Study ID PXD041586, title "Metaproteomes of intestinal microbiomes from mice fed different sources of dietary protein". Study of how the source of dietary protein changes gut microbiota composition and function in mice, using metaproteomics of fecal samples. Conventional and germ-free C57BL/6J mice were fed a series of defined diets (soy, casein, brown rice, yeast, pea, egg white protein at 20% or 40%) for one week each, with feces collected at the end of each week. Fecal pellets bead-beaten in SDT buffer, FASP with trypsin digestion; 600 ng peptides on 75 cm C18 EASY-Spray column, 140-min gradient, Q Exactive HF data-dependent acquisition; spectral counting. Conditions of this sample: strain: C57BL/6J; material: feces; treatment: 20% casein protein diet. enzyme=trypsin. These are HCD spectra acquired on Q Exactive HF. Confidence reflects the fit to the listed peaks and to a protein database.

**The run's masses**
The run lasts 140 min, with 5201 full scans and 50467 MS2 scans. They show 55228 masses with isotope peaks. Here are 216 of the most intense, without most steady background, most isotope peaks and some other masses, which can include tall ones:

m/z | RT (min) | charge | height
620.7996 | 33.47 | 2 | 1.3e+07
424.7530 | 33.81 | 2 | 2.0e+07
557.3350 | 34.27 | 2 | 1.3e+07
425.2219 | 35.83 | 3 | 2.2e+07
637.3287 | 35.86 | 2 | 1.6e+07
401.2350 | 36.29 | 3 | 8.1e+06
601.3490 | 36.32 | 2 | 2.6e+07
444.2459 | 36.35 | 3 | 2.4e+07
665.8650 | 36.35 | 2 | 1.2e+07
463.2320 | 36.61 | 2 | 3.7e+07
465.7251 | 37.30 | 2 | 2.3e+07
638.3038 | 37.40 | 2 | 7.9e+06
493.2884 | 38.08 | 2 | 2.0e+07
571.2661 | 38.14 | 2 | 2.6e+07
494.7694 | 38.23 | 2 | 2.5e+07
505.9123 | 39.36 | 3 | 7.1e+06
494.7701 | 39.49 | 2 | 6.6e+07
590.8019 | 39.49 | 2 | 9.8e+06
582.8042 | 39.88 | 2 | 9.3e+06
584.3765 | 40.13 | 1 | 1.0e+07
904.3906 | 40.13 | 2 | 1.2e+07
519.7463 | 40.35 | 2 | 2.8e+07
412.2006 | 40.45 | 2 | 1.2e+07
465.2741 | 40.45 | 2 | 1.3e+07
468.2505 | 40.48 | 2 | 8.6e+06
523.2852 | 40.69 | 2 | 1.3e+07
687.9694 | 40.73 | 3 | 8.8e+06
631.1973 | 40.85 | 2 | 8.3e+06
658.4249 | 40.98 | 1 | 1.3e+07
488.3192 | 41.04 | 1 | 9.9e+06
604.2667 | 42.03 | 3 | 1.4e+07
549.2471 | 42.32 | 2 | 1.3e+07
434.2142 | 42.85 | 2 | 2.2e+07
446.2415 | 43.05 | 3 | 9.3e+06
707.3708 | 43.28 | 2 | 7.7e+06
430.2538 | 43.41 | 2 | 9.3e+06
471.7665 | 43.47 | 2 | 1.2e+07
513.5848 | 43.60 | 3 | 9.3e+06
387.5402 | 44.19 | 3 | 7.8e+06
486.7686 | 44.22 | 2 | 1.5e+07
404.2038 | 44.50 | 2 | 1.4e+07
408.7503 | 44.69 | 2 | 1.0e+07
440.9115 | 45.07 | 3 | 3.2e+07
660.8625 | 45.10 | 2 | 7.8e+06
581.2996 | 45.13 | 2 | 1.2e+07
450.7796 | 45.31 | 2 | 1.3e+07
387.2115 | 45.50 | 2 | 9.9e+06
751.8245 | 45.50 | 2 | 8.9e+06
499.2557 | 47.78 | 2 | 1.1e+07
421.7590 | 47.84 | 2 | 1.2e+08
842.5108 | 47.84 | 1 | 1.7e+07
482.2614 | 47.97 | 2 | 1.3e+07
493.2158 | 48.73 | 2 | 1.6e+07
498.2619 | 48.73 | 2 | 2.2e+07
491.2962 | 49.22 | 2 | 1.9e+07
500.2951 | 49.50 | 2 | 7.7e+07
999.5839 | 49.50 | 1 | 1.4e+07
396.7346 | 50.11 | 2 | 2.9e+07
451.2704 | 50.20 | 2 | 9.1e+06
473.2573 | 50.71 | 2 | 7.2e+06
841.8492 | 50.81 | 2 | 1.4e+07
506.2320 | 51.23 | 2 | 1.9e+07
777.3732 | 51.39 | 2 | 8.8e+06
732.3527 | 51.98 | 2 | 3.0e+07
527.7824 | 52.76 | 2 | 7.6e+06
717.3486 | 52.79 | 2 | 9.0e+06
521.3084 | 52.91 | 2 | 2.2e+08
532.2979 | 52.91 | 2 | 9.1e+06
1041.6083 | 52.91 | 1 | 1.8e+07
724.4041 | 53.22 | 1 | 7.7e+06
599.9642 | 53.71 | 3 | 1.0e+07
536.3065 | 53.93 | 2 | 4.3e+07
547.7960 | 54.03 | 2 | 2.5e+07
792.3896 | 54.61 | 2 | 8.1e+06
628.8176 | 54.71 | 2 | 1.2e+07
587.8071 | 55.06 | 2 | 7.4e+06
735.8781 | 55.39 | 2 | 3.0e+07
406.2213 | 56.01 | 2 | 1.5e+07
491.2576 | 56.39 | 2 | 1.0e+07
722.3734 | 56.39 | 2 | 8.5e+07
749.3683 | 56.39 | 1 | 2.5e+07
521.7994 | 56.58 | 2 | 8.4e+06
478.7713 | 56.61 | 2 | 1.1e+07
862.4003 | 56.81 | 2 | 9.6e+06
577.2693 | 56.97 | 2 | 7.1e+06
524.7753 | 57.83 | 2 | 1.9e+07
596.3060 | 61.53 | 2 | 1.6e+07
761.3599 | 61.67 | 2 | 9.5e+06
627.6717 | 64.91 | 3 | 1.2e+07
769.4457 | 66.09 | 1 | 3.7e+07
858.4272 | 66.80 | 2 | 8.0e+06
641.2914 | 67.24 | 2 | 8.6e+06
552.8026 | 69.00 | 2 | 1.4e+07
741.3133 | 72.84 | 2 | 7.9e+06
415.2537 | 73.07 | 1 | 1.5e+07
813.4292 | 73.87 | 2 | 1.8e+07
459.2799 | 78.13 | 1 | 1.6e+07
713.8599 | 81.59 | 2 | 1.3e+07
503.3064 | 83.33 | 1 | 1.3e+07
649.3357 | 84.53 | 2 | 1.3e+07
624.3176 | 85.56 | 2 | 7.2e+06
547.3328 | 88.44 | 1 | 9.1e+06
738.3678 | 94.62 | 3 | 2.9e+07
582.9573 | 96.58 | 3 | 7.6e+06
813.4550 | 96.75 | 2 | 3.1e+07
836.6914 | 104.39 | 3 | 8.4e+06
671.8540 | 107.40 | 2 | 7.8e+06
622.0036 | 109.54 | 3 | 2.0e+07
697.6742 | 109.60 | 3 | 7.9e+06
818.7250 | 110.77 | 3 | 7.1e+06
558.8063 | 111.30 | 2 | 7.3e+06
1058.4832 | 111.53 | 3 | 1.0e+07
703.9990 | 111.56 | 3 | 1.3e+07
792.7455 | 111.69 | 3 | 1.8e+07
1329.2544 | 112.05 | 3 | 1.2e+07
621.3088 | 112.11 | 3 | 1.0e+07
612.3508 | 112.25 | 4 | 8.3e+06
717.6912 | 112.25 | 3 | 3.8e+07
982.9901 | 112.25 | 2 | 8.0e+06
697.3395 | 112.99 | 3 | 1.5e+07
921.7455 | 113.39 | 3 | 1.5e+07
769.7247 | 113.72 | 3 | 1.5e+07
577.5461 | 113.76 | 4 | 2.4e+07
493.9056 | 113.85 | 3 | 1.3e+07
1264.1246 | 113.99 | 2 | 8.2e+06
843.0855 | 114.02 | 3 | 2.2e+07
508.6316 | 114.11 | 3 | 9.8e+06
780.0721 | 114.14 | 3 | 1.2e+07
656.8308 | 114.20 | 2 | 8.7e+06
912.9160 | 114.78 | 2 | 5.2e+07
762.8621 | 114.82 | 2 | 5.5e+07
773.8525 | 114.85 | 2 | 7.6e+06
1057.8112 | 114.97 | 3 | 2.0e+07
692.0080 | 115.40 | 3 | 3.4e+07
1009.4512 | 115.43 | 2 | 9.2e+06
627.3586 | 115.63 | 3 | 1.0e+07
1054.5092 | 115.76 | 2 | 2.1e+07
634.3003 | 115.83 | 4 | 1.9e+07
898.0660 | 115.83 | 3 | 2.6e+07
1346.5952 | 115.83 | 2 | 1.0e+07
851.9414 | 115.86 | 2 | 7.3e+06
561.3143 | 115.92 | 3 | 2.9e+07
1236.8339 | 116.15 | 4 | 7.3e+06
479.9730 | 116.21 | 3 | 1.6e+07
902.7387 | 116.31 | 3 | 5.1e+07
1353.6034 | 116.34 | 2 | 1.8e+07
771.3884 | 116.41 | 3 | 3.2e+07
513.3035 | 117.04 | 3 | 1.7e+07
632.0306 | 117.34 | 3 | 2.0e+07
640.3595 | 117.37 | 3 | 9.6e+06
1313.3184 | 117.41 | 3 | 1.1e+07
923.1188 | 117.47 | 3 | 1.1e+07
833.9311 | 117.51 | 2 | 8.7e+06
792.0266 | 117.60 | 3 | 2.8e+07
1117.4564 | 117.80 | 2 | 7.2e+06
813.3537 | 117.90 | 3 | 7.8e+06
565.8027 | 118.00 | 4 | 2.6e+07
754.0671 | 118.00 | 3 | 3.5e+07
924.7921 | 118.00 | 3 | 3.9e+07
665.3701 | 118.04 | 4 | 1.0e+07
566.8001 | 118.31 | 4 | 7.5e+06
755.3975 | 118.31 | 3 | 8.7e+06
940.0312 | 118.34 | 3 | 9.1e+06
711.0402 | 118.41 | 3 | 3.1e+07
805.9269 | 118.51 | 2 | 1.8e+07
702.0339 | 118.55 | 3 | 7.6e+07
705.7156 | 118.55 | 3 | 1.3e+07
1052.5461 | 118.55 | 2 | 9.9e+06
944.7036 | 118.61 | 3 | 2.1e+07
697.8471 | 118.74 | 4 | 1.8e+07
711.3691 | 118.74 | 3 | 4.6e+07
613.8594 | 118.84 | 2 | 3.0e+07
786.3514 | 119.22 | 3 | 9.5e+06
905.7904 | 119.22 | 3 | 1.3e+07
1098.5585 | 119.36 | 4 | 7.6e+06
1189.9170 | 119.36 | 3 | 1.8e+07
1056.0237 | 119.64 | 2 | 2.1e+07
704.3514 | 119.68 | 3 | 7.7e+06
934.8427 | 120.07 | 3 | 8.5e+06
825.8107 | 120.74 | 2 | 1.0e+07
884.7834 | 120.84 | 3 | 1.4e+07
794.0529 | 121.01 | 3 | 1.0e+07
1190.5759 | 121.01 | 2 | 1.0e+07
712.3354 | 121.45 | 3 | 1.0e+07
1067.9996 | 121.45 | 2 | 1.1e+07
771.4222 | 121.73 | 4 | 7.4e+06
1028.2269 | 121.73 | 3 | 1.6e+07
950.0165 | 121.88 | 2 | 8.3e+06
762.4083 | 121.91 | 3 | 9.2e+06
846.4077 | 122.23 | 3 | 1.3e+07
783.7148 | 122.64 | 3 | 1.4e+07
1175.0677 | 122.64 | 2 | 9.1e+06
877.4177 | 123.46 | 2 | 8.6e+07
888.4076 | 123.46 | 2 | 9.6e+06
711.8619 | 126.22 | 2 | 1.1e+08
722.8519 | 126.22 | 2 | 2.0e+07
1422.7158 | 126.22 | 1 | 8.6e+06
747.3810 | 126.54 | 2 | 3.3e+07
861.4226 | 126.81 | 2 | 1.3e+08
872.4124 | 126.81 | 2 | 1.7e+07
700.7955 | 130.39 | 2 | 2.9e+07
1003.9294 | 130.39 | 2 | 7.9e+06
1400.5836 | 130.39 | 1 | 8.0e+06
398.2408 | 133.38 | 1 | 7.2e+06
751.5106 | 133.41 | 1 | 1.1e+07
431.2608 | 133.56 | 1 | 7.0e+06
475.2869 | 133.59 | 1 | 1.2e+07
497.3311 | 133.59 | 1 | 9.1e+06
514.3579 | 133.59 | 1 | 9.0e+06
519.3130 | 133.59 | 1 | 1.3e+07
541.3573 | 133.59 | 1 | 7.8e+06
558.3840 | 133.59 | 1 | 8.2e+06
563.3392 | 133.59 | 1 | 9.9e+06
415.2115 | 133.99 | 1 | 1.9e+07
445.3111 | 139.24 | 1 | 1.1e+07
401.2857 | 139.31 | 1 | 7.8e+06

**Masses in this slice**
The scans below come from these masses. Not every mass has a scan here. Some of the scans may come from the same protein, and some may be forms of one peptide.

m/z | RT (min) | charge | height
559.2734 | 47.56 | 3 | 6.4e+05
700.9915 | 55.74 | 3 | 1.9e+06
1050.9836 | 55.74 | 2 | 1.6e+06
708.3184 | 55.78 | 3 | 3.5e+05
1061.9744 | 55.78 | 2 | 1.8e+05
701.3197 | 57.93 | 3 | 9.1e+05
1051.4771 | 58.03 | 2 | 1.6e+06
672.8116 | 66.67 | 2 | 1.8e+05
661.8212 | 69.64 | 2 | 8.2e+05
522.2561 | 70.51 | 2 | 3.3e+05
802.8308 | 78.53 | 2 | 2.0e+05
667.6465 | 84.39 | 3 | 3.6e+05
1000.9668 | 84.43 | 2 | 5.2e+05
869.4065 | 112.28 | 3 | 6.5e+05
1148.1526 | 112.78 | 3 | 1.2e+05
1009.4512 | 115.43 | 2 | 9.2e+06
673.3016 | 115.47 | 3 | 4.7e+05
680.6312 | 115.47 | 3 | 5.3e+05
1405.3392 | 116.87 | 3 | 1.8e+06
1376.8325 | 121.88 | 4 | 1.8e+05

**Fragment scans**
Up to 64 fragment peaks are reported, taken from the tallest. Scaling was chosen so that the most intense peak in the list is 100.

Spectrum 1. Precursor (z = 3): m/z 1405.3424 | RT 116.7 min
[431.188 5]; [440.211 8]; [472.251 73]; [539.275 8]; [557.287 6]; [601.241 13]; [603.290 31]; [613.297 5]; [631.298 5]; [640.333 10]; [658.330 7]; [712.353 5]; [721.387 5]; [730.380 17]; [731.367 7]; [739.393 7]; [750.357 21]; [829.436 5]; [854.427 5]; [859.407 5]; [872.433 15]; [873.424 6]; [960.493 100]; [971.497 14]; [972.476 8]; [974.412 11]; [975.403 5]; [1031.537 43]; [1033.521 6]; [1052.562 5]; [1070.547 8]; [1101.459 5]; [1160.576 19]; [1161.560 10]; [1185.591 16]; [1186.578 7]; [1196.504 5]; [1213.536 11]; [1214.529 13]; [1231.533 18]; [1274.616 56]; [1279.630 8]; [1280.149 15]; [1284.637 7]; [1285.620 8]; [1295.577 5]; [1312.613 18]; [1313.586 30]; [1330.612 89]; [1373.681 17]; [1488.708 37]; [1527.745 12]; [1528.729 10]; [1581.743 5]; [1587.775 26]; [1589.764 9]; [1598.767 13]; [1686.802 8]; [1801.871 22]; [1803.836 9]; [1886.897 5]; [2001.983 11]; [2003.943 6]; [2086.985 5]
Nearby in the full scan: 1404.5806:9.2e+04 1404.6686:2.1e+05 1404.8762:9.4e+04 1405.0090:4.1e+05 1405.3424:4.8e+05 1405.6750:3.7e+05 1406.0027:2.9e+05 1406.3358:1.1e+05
Sequences that fit: unassigned

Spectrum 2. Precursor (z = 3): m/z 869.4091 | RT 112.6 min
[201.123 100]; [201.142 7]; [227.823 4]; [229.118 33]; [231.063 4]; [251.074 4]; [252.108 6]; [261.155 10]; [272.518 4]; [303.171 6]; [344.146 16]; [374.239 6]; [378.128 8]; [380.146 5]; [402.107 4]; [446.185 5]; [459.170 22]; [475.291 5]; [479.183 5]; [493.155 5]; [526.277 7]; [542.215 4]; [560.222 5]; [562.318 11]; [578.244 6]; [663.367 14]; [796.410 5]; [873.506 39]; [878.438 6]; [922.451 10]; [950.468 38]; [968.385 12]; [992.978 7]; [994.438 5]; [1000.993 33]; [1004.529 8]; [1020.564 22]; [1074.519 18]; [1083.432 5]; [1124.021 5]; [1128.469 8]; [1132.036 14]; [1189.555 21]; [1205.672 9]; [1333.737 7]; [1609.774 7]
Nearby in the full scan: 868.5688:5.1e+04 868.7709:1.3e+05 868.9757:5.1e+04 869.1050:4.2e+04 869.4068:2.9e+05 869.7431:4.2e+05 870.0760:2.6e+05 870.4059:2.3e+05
Sequences that fit:
#1 DLDDFTGSFC[+57.0215]DQGKFPLTSTLNK: secure, 99%
Peaks accounted for:
m/z 201.123: a_2
m/z 229.118: b_2
m/z 231.063: int. DD
m/z 261.155: y_2
m/z 344.146: b_3
m/z 374.239: y_3
m/z 378.128: int. DDF
m/z 459.170: b_4
m/z 475.291: y_4
m/z 562.318: y_5
m/z 663.367: y_6
m/z 873.506: y_8
m/z 878.438: y_15++
m/z 950.468: y_17++
m/z 1000.993: y_18++
m/z 1020.564: y_9
m/z 1074.519: y_19++
m/z 1132.036: y_20++
m/z 1189.555: y_21++
m/z 1205.672: y_11
m/z 1333.737: y_12

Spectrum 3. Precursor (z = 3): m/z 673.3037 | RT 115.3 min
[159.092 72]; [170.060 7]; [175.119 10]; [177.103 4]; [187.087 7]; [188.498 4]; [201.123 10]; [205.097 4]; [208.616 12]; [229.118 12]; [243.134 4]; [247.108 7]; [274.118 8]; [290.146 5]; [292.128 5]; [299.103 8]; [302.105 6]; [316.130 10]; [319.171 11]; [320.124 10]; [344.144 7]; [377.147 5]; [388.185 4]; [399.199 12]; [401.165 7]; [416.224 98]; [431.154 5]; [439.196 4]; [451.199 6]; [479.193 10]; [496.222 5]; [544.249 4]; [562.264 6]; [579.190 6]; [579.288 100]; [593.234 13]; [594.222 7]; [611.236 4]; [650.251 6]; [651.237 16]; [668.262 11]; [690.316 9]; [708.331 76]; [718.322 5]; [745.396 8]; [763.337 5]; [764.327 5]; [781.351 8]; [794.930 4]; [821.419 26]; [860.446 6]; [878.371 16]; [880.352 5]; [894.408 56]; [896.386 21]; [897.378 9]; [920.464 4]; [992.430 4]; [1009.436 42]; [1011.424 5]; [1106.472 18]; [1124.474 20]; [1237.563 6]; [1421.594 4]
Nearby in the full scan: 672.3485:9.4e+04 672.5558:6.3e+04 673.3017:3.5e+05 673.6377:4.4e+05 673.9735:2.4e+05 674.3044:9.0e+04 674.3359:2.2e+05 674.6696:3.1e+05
Sequences that fit:
#1 QYGFDGLDLDWEYPGSR: secure, 99%
Peaks accounted for:
m/z 159.092: imm W
m/z 175.119: y_1
m/z 177.103: int. GF-CO
m/z 201.123: int. LD-CO
m/z 205.097: int. GF
m/z 208.616: y_4++
m/z 229.118: int. LD
m/z 274.118: b_2-H2O
m/z 290.146: y_5++
m/z 292.128: b_2
m/z 316.130: int. WE
m/z 319.171: y_3
m/z 320.124: int. GFD
m/z 344.144: int. DLD
m/z 377.147: int. GFDG
m/z 399.199: y_4-NH3
m/z 401.165: int. DGLD
m/z 416.224: y_4
m/z 431.154: int. DWE
m/z 439.196: y_7-NH3++
m/z 479.193: b_4-NH3
m/z 496.222: b_4
m/z 562.264: y_5-NH3
m/z 579.288: y_5
m/z 593.234: b_5-H2O
m/z 594.222: b_5-NH3
m/z 611.236: b_5
m/z 650.251: b_6-H2O
m/z 651.237: b_6-NH3
m/z 668.262: b_6
m/z 690.316: y_6-H2O
m/z 708.331: y_6
m/z 763.337: b_7-H2O
m/z 764.327: b_7-NH3
m/z 781.351: b_7
m/z 878.371: b_8-H2O
m/z 894.408: y_7
m/z 896.386: b_8
m/z 992.430: b_9-NH3
m/z 1009.436: y_8
m/z 1106.472: b_10-H2O
m/z 1124.474: b_10
m/z 1237.563: y_10
m/z 1421.594: b_12-H2O

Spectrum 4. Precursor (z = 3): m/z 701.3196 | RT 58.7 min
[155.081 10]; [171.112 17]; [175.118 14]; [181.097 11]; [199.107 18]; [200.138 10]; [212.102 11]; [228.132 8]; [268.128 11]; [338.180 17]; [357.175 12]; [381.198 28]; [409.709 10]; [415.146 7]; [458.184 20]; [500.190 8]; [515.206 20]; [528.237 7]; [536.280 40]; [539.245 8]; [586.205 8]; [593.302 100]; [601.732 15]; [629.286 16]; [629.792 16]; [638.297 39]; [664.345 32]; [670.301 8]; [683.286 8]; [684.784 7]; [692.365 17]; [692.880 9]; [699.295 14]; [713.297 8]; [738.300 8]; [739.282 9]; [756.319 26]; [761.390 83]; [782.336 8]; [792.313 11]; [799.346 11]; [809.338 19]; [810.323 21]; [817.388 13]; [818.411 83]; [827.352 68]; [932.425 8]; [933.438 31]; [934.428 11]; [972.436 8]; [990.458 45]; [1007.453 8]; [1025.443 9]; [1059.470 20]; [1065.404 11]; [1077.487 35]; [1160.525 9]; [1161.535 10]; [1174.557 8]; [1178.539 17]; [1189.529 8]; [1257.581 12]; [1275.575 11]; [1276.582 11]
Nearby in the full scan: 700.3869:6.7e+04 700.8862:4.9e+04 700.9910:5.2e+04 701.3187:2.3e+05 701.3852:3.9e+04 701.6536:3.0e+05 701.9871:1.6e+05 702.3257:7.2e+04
Sequences that fit:
#1 NPSDN[+0.9840]GIGAPTSGDGPAGPYTR: favoured, 80%
#2 N[+0.9840]PSDNGIGAPTSGDGPAGPYTR: outside chance, 5%
Peaks accounted for (first sequence):
m/z 155.081: int. GP
m/z 171.112: int. GI
m/z 175.118: y_1
m/z 181.097: int. PT-H2O
m/z 199.107: int. PT
m/z 212.102: b_2
m/z 228.132: int. GIG
m/z 357.175: int. APTS
m/z 381.198: y_7++
m/z 409.709: y_8++
m/z 415.146: int. PSDN[+0.9840]
m/z 458.184: int. PTSGD
m/z 515.206: int. PTSGDG
m/z 536.280: y_4
m/z 539.245: y_11++
m/z 586.205: b_6
m/z 593.302: y_5
m/z 629.286: y_13-H2O++
m/z 629.792: y_13-NH3++
m/z 638.297: y_13++
m/z 664.345: y_6
m/z 699.295: b_7
m/z 738.300: b_8-H2O
m/z 739.282: b_8-NH3
m/z 756.319: b_8
m/z 761.390: y_7
m/z 809.338: b_9-H2O
m/z 810.323: b_9-NH3
m/z 818.411: y_8
m/z 827.352: b_9
m/z 933.438: y_9
m/z 972.436: y_10-H2O
m/z 990.458: y_10
m/z 1025.443: b_11
m/z 1059.470: y_11-H2O
m/z 1077.487: y_11
m/z 1160.525: y_12-H2O
m/z 1161.535: y_12-H2O 13C
m/z 1178.539: y_12
m/z 1257.581: y_13-H2O
m/z 1275.575: y_13
m/z 1276.582: y_13 13C

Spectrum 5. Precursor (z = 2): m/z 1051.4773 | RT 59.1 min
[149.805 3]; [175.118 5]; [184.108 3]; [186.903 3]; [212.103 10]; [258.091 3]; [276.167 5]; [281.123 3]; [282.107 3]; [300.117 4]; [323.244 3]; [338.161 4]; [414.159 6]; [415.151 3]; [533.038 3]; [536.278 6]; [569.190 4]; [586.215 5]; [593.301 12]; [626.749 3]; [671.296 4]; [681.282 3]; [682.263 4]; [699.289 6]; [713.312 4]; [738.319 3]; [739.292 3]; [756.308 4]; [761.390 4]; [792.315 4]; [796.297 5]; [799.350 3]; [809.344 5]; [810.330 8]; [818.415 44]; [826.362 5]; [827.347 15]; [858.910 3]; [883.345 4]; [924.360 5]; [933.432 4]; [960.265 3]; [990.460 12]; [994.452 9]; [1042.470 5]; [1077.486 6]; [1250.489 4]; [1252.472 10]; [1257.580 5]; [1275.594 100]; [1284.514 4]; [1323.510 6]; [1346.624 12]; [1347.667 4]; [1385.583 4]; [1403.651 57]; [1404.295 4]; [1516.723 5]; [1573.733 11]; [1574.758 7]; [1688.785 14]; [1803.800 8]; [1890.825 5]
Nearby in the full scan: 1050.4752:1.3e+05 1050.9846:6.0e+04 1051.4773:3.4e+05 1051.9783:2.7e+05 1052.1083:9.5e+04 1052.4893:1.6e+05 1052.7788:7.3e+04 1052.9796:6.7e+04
Sequences that fit:
#1 NPSDN[+0.9840]GIGAPTSGDGPAGPYTR: probable, 95%
Peaks accounted for:
m/z 175.118: y_1
m/z 184.108: a_2
m/z 212.103: b_2
m/z 276.167: y_2
m/z 281.123: b_3-H2O
m/z 282.107: b_3-NH3
m/z 300.117: int. PSD
m/z 414.159: b_4
m/z 536.278: y_4
m/z 569.190: b_6-NH3
m/z 586.215: b_6
m/z 593.301: y_5
m/z 671.296: a_7
m/z 681.282: b_7-H2O
m/z 682.263: b_7-NH3
m/z 699.289: b_7
m/z 738.319: b_8-H2O
m/z 739.292: b_8-NH3
m/z 756.308: b_8
m/z 761.390: y_7
m/z 799.350: a_9
m/z 809.344: b_9-H2O
m/z 810.330: b_9-NH3
m/z 818.415: y_8
m/z 827.347: b_9
m/z 933.432: y_9
m/z 990.460: y_10
m/z 994.452: y_21++
m/z 1042.470: parent-H2O++
m/z 1077.486: y_11
m/z 1257.580: y_13-H2O
m/z 1275.594: y_13
m/z 1284.514: b_14
m/z 1323.510: b_15-H2O
m/z 1346.624: y_14
m/z 1403.651: y_15
m/z 1516.723: y_16
m/z 1573.733: y_17
m/z 1688.785: y_18
m/z 1803.800: y_19
m/z 1890.825: y_20

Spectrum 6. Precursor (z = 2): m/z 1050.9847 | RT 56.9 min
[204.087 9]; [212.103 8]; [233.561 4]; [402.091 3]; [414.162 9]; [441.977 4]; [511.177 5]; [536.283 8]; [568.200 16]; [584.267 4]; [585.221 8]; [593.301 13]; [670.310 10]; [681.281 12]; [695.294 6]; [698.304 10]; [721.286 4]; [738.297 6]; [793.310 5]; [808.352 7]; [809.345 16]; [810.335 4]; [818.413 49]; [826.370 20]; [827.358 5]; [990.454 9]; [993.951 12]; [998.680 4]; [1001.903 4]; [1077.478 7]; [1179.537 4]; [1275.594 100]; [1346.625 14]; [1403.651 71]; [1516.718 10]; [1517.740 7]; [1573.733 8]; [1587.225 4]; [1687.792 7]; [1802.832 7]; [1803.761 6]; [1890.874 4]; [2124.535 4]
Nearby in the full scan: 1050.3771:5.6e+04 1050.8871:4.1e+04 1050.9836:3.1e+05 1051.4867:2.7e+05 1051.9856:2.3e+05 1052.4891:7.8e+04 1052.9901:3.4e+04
Compared with scan 5, the neutral mass is about 0.99 Da lighter. Recurring here: that scan's y_8, y_10, y_11, y_13, y_14, y_15, y_16 and y_17. Moved by the same mass: scan 5's b_6 to 585.221, b_7 to 698.304, b_9 to 826.370, y_18 to 1687.792, y_19 to 1802.832.
Sequences that fit:
#1 NPSDNGIGAPTSGDGPAGPYTR: secure, 99%
Peaks accounted for:
m/z 212.103: b_2
m/z 414.162: b_4
m/z 511.177: b_5-NH3
m/z 536.283: y_4
m/z 568.200: b_6-NH3
m/z 584.267: int. PSDNGI
m/z 585.221: b_6
m/z 593.301: y_5
m/z 670.310: a_7
m/z 681.281: b_7-NH3
m/z 698.304: b_7
m/z 738.297: b_8-NH3
m/z 808.352: b_9-H2O
m/z 809.345: b_9-NH3
m/z 818.413: y_8
m/z 826.370: b_9
m/z 990.454: y_10
m/z 993.951: y_21++
m/z 1077.478: y_11
m/z 1275.594: y_13
m/z 1346.625: y_14
m/z 1403.651: y_15
m/z 1516.718: y_16
m/z 1573.733: y_17
m/z 1687.792: y_18
m/z 1802.832: y_19

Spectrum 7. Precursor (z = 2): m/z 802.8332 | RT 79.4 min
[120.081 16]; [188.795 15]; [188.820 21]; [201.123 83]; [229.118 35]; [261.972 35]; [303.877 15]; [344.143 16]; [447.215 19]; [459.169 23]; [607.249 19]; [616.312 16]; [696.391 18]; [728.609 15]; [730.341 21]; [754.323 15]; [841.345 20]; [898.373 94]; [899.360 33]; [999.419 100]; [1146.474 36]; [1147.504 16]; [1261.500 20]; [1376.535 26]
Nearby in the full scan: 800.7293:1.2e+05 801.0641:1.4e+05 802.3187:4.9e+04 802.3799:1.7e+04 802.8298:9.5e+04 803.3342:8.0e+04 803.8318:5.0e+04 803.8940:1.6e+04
Relative to scan 2, this peptide measures about 1001.55 Da lighter. The peaks in common include that scan's b_2, b_3 and b_4.
Sequences that fit:
#1 DLDDFTGSFC[+57.0215]DQGK: secure, 99%
Peaks accounted for:
m/z 120.081: imm F
m/z 201.123: a_2
m/z 229.118: b_2
m/z 344.143: b_3
m/z 447.215: y_4
m/z 459.169: b_4
m/z 607.249: y_5
m/z 754.323: y_6
m/z 841.345: y_7
m/z 898.373: y_8
m/z 999.419: y_9
m/z 1146.474: y_10
m/z 1261.500: y_11
m/z 1376.535: y_12

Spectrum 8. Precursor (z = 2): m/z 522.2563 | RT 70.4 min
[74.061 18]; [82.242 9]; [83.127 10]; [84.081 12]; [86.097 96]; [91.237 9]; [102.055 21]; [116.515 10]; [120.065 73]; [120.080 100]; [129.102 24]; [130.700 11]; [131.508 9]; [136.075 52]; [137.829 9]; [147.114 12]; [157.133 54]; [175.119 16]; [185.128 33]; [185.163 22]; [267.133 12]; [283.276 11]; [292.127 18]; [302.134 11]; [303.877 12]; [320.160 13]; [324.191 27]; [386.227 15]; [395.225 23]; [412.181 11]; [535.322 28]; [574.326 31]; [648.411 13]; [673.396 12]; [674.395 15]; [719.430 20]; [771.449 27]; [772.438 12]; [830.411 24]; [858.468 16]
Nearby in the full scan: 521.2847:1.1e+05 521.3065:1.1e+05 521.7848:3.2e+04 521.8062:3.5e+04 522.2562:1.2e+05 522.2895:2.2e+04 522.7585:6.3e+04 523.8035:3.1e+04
Sequences that fit: none found

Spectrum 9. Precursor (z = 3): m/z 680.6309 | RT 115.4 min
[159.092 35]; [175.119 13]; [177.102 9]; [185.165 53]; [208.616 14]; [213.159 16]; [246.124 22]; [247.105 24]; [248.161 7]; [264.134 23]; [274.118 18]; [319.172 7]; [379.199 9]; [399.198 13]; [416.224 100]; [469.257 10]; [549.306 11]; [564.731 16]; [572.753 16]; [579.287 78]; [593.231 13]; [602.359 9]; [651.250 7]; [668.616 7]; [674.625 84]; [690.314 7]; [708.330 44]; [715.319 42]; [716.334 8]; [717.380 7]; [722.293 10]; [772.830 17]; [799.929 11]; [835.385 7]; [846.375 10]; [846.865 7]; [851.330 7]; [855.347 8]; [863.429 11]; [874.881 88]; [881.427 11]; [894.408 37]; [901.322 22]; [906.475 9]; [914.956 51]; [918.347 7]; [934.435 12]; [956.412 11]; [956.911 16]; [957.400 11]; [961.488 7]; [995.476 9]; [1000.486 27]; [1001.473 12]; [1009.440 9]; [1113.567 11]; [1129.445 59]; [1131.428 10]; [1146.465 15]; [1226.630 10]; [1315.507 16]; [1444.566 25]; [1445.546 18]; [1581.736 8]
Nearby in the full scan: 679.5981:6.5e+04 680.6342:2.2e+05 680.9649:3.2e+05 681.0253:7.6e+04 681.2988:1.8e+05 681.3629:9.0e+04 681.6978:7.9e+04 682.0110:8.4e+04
Compared with scan 3, this peptide measures about 21.98 Da heavier. Recurring here: scan 3's y_1, y_3, y_4, y_4++, y_5, y_6, y_7 and y_8. Moved by the same mass: that scan's b_8 to 918.347, b_10 to 1146.465.
Sequences that fit:
#1 QYGFDGLDLDWEYPGSR with a sodium ion in place of a proton (+21.982 Da) (unlocalised): probable, 90%
Peaks accounted for:
m/z 159.092: imm W
m/z 175.119: y_1
m/z 208.616: y_4++
m/z 264.134: a_2
m/z 274.118: b_2-H2O
m/z 319.172: y_3
m/z 399.198: y_4-NH3
m/z 416.224: y_4
m/z 579.287: y_5
m/z 593.231: b_5-H2O
m/z 651.250: b_6-NH3
m/z 674.625: parent-H2O+++
m/z 690.314: y_6-H2O
m/z 708.330: y_6
m/z 715.319: y_12++
m/z 772.830: y_13++
m/z 846.375: y_14++
m/z 874.881: y_15++
m/z 894.408: y_7
m/z 901.322: b_8-NH3
m/z 918.347: b_8
m/z 956.412: y_16++
m/z 956.911: y_16++ 13C
m/z 1009.440: y_8
m/z 1129.445: b_10-NH3
m/z 1146.465: b_10
m/z 1315.507: b_11-NH3
m/z 1444.566: b_12-NH3

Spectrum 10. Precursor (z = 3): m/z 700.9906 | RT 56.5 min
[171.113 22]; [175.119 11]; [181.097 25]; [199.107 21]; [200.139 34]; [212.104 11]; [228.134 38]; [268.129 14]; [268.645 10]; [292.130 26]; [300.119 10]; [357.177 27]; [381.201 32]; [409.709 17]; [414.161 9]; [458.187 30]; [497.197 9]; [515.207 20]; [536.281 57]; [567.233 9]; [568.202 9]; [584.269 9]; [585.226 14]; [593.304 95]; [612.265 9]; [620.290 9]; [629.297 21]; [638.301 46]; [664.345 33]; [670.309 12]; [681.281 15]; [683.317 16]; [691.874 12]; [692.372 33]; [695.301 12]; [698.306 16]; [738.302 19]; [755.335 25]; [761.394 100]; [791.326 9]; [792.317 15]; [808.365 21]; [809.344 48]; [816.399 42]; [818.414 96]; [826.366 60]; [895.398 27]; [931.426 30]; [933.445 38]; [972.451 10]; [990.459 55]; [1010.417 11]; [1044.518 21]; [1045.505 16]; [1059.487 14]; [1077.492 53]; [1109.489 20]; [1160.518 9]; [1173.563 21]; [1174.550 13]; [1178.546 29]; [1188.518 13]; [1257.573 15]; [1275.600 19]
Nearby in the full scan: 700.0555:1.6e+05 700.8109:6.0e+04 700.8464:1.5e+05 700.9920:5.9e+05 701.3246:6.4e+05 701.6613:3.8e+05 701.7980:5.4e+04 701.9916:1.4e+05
Same neutral mass as scan 6, at another charge and at about the same time. Recurring here: scan 6's b_7, b_9, y_4, y_5, y_8, y_10, y_11 and y_13.
Sequences that fit:
#1 NPSDNGIGAPTSGDGPAGPYTR: secure, 99%
Peaks accounted for:
m/z 171.113: int. GI
m/z 175.119: y_1
m/z 181.097: int. PT-H2O
m/z 199.107: int. PT
m/z 212.104: b_2
m/z 228.134: int. GIG
m/z 268.645: y_4++
m/z 300.119: int. PSD
m/z 357.177: int. APTS
m/z 381.201: y_7++
m/z 409.709: y_8++
m/z 414.161: b_4
m/z 458.187: int. PTSGD
m/z 515.207: int. PTSGDG
m/z 536.281: y_4
m/z 568.202: b_6-NH3
m/z 584.269: int. PSDNGI
m/z 585.226: b_6
m/z 593.304: y_5
m/z 629.297: y_13-H2O++
m/z 638.301: y_13++
m/z 664.345: y_6
m/z 681.281: b_7-NH3
m/z 698.306: b_7
m/z 738.302: b_8-NH3
m/z 755.335: b_8
m/z 761.394: y_7
m/z 808.365: b_9-H2O
m/z 809.344: b_9-NH3
m/z 818.414: y_8
m/z 826.366: b_9
m/z 933.445: y_9
m/z 972.451: y_10-H2O
m/z 990.459: y_10
m/z 1059.487: y_11-H2O
m/z 1077.492: y_11
m/z 1160.518: y_12-H2O
m/z 1178.546: y_12
m/z 1257.573: y_13-H2O
m/z 1275.600: y_13

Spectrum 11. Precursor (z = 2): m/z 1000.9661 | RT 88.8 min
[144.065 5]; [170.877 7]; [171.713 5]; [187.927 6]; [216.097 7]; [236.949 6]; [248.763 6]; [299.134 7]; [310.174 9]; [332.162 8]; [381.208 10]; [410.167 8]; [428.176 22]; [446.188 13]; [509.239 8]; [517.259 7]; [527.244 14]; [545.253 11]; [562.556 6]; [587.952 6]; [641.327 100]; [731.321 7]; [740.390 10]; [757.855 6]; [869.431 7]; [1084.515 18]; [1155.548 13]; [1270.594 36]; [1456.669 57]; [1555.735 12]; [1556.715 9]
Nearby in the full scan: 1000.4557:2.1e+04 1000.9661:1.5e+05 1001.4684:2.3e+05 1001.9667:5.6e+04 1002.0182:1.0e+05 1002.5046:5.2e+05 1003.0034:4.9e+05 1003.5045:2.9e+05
Sequences that fit:
#1 SGATEVWDASQEVPYAYK: secure, 99%
Peaks accounted for:
m/z 216.097: b_3
m/z 299.134: b_4-H2O
m/z 310.174: y_2
m/z 381.208: y_3
m/z 428.176: b_5-H2O
m/z 446.188: b_5
m/z 517.259: a_6
m/z 527.244: b_6-H2O
m/z 545.253: b_6
m/z 641.327: y_5
m/z 731.321: b_7
m/z 740.390: y_6
m/z 869.431: y_7
m/z 1084.515: y_9
m/z 1155.548: y_10
m/z 1270.594: y_11
m/z 1456.669: y_12
m/z 1555.735: y_13

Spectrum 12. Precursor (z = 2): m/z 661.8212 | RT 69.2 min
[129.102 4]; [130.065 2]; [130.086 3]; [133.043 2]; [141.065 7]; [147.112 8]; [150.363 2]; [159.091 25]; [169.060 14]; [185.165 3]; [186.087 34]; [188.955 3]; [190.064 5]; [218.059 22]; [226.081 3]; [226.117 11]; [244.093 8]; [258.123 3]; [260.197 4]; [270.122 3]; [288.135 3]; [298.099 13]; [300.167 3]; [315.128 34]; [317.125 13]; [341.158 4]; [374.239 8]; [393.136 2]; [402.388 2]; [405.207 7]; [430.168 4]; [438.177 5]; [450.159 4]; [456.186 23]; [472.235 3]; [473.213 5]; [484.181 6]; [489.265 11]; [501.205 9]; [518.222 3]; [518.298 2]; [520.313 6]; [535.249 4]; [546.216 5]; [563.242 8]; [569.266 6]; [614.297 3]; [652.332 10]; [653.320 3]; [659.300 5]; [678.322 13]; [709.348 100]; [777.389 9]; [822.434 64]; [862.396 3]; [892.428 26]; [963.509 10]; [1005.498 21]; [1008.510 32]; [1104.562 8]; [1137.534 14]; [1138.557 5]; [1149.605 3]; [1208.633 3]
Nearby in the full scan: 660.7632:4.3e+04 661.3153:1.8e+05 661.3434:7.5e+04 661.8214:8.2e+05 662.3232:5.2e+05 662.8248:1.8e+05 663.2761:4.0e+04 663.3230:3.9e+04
Sequences that fit:
#1 ANEWLGYDNIK: secure, 99%
Peaks accounted for:
m/z 129.102: y_1-H2O
m/z 130.086: y_1-NH3
m/z 147.112: y_1
m/z 159.091: imm W
m/z 169.060: b_2-NH3
m/z 186.087: b_2
m/z 226.081: int. NE-H2O
m/z 244.093: int. NE
m/z 260.197: y_2
m/z 298.099: b_3-NH3
m/z 315.128: b_3
m/z 374.239: y_3
m/z 393.136: int. YDN
m/z 430.168: int. NEW
m/z 450.159: int. GYDN
m/z 472.235: y_4-NH3
m/z 473.213: a_4
m/z 484.181: b_4-NH3
m/z 489.265: y_4
m/z 501.205: b_4
m/z 614.297: b_5
m/z 652.332: y_5
m/z 709.348: y_6
m/z 822.434: y_7
m/z 1008.510: y_8

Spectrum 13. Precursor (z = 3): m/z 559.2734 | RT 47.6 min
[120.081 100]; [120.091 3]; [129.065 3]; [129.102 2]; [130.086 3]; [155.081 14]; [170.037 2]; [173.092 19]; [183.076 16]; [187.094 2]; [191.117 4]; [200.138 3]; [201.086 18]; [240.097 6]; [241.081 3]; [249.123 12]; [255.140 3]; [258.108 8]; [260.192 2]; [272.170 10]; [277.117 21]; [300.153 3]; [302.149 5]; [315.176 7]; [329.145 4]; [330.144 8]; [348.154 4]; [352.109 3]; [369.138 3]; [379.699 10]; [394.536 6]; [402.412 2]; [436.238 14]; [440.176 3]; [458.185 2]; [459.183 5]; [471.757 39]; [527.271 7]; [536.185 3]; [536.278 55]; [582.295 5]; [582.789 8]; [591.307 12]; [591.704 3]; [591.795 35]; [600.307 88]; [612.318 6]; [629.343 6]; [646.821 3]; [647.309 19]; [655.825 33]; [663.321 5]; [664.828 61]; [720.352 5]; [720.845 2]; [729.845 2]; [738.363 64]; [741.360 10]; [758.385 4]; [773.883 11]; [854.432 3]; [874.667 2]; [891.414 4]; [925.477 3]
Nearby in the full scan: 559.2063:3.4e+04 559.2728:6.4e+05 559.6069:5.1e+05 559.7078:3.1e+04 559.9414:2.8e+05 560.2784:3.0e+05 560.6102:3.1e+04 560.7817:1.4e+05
Sequences that fit:
#1 EAFEQEAIESNRPR: secure, 99%
Peaks accounted for:
m/z 120.081: imm F
m/z 173.092: a_2
m/z 183.076: b_2-H2O
m/z 201.086: b_2
m/z 240.097: int. EQ-H2O
m/z 249.123: int. FE-CO
m/z 255.140: y_2-NH3
m/z 258.108: int. EQ
m/z 272.170: y_2
m/z 277.117: int. FE
m/z 315.176: y_5++
m/z 329.145: int. QEA
m/z 330.144: b_3-H2O
m/z 348.154: b_3
m/z 379.699: y_6++
m/z 436.238: y_7++
m/z 458.185: int. EQEA
m/z 459.183: b_4-H2O
m/z 471.757: y_8++
m/z 527.271: y_9-H2O++
m/z 536.278: y_9++
m/z 591.307: y_10-H2O++
m/z 591.795: y_10-NH3++
m/z 600.307: y_10++
m/z 612.318: y_5-NH3
m/z 629.343: y_5
m/z 655.825: y_11-H2O++
m/z 664.828: y_11++
m/z 729.845: y_12-NH3++
m/z 738.363: y_12++
m/z 741.360: y_6-NH3
m/z 758.385: y_6
m/z 773.883: y_13++
m/z 925.477: y_8-NH3

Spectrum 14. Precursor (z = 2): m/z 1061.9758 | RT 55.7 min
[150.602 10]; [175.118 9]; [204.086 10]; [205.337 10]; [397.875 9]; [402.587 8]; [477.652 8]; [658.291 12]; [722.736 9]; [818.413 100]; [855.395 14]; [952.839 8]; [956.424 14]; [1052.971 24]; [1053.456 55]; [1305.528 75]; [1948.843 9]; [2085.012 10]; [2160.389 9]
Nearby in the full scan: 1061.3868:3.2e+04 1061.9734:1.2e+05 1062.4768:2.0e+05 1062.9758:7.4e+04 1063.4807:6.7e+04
Sequences that fit:
#1 NPSDNGIGAPTSGDGPAGPYTR and a sodium ion in place of a proton (+21.982 Da), position not fixed by the fragments: uncertain, 40%
Peaks accounted for:
m/z 175.118: y_1
m/z 818.413: y_8
m/z 956.424: y_20++
m/z 1052.971: parent-H2O++
m/z 1053.456: parent-NH3++
m/z 1305.528: b_14

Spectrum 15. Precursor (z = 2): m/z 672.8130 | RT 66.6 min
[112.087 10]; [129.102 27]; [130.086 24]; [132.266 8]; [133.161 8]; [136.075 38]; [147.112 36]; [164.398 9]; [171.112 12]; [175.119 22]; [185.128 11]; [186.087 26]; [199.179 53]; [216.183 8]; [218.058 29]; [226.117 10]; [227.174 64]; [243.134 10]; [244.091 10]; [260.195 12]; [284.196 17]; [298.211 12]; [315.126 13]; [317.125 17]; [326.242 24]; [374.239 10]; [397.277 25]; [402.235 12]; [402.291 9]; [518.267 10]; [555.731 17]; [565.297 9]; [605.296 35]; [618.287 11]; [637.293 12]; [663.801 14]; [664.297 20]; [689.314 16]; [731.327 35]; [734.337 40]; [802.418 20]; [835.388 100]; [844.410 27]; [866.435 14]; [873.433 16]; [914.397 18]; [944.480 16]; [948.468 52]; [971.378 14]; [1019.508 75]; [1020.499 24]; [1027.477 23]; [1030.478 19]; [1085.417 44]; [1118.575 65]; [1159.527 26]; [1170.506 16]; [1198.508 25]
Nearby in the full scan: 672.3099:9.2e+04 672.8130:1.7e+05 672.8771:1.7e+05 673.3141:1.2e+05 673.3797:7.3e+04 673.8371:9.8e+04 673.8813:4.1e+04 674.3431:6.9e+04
Against scan 12, the neutral mass is about 21.98 Da heavier. The peaks in common include scan 12's b_2, b_3, y_1, y_2 and y_3. Moved by the same mass: scan 12's y_6 to 731.327, y_7 to 844.410, y_8 to 1030.478.
Sequences that fit:
#1 ANEWLGYDNIK plus a sodium ion in place of a proton (+21.982 Da), site not determined: probable, 90%
Peaks accounted for:
m/z 129.102: y_1-H2O
m/z 130.086: y_1-NH3
m/z 136.075: imm Y
m/z 147.112: y_1
m/z 186.087: b_2
m/z 260.195: y_2
m/z 315.126: b_3
m/z 374.239: y_3
m/z 637.293: y_10++
m/z 663.801: parent-H2O++
m/z 664.297: parent-NH3++
m/z 731.327: y_6
m/z 844.410: y_7
m/z 971.378: b_8
m/z 1030.478: y_8
m/z 1085.417: b_9
m/z 1159.527: y_9
m/z 1170.506: a_10
m/z 1198.508: b_10

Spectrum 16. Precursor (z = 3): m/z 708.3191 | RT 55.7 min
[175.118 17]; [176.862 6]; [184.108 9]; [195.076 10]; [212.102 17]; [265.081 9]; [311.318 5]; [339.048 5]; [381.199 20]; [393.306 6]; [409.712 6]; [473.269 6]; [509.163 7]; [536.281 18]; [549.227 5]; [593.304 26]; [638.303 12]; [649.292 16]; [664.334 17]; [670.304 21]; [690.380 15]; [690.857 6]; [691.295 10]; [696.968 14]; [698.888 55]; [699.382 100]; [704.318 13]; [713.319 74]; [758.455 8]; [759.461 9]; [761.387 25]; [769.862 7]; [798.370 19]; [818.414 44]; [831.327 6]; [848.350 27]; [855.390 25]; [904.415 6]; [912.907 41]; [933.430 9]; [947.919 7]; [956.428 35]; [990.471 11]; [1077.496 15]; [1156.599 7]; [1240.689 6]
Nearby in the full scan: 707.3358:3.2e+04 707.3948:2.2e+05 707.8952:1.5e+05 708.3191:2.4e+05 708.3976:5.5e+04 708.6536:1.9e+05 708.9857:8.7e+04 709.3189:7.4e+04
Sequences that fit: unknown

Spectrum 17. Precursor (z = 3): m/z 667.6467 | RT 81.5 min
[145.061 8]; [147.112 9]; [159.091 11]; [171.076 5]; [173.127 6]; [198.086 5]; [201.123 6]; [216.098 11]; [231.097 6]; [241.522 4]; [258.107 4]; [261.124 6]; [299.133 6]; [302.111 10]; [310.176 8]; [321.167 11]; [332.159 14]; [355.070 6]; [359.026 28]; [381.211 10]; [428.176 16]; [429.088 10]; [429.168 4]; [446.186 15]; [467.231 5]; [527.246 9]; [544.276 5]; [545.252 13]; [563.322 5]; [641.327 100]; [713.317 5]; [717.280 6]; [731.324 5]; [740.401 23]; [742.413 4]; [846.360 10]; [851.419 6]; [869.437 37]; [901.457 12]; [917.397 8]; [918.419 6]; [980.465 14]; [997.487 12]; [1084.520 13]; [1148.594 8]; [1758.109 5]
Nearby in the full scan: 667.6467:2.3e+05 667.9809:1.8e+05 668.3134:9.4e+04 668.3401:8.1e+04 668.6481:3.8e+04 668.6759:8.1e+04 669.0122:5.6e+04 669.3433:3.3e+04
Same neutral mass as scan 11, at another charge, but 7 min earlier. Shared peaks include scan 11's b_6, b_7, y_2, y_3, y_5, y_6, y_7 and y_9.
Sequences that fit:
#1 SGATEVWDASQEVPYAYK: secure, 99%
Peaks accounted for:
m/z 145.061: b_2
m/z 147.112: y_1
m/z 159.091: imm W
m/z 198.086: b_3-H2O
m/z 216.098: b_3
m/z 231.097: int. TE
m/z 258.107: int. QE
m/z 261.124: int. PY
m/z 299.133: b_4-H2O
m/z 302.111: int. WD
m/z 310.176: y_2
m/z 321.167: y_5++
m/z 332.159: int. PYA
m/z 381.211: y_3
m/z 428.176: b_5-H2O
m/z 446.186: b_5
m/z 527.246: b_6-H2O
m/z 544.276: y_4
m/z 545.252: b_6
m/z 641.327: y_5
m/z 713.317: b_7-H2O
m/z 731.324: b_7
m/z 740.401: y_6
m/z 846.360: b_8
m/z 851.419: y_7-H2O
m/z 869.437: y_7
m/z 917.397: b_9
m/z 980.465: y_8-NH3
m/z 997.487: y_8
m/z 1084.520: y_9

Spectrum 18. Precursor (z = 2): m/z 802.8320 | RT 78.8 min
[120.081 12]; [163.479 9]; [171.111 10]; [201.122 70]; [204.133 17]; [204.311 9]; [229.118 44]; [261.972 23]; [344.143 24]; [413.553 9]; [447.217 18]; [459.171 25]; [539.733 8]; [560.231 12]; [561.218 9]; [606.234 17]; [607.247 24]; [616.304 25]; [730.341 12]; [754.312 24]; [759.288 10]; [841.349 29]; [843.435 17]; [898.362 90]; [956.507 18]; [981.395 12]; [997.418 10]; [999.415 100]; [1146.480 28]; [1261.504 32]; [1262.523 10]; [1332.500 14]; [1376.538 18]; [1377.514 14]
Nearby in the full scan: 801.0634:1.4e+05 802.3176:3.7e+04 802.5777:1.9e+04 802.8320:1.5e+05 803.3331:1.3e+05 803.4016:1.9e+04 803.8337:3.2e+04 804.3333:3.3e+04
The same precursor as scan 7. Shared peaks include scan 7's y_5, y_6, y_7, y_8, y_9, y_10, y_11 and y_12.
Sequences that fit:
#1 DLDDFTGSFC[+57.0215]DQGK: secure, 99%
Peaks accounted for:
m/z 120.081: imm F
m/z 201.122: a_2
m/z 204.133: y_2
m/z 229.118: b_2
m/z 344.143: b_3
m/z 447.217: y_4
m/z 459.171: b_4
m/z 606.234: b_5
m/z 607.247: y_5
m/z 754.312: y_6
m/z 841.349: y_7
m/z 898.362: y_8
m/z 981.395: y_9-H2O
m/z 999.415: y_9
m/z 1146.480: y_10
m/z 1261.504: y_11
m/z 1376.538: y_12

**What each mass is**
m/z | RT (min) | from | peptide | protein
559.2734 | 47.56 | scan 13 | EAFEQEAIESNRPR | Chia
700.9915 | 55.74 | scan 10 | NPSDNGIGAPTSGDGPAGPYTR | Chia
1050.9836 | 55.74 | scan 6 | NPSDNGIGAPTSGDGPAGPYTR | Chia
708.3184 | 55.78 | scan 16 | unknown | -
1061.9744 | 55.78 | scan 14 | NPSDNGIGAPTSGDGPAGPYTR with a sodium ion in place of a proton (+21.982 Da) (unlocalised) (only a guess) | Chia, if the peptide is right
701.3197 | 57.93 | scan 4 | NPSDN[+0.9840]GIGAPTSGDGPAGPYTR (site uncertain) | Chia
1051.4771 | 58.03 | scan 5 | NPSDN[+0.9840]GIGAPTSGDGPAGPYTR | Chia
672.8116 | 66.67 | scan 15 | ANEWLGYDNIK, carrying a sodium ion in place of a proton (+21.982 Da) at an undetermined site | Chia
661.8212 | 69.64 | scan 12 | ANEWLGYDNIK | Chia
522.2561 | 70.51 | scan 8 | unknown | -
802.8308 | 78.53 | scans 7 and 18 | DLDDFTGSFC[+57.0215]DQGK | Chia
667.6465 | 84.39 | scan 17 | SGATEVWDASQEVPYAYK | Chia
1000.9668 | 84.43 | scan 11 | SGATEVWDASQEVPYAYK | Chia
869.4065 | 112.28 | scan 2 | DLDDFTGSFC[+57.0215]DQGKFPLTSTLNK | Chia
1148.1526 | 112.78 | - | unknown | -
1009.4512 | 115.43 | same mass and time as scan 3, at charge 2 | QYGFDGLDLDWEYPGSR | Chia
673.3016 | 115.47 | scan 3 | QYGFDGLDLDWEYPGSR | Chia
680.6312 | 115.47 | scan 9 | QYGFDGLDLDWEYPGSR, carrying a sodium ion in place of a proton (+21.982 Da) at an undetermined site | Chia
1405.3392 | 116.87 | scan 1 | unknown | -
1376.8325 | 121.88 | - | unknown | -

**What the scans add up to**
- Scans 2, 3, 4, 5, 6, 7, 9, 10, 11, 12, 13, 15, 17 and 18: 7 peptides of Acidic mammalian chitinase (Chia, Q91XA9, Mus musculus). These scans cover residues 129-145, 164-177, 275-296, 312-340 and 363-385 of its 473 residues. Scan 14 may belong here too.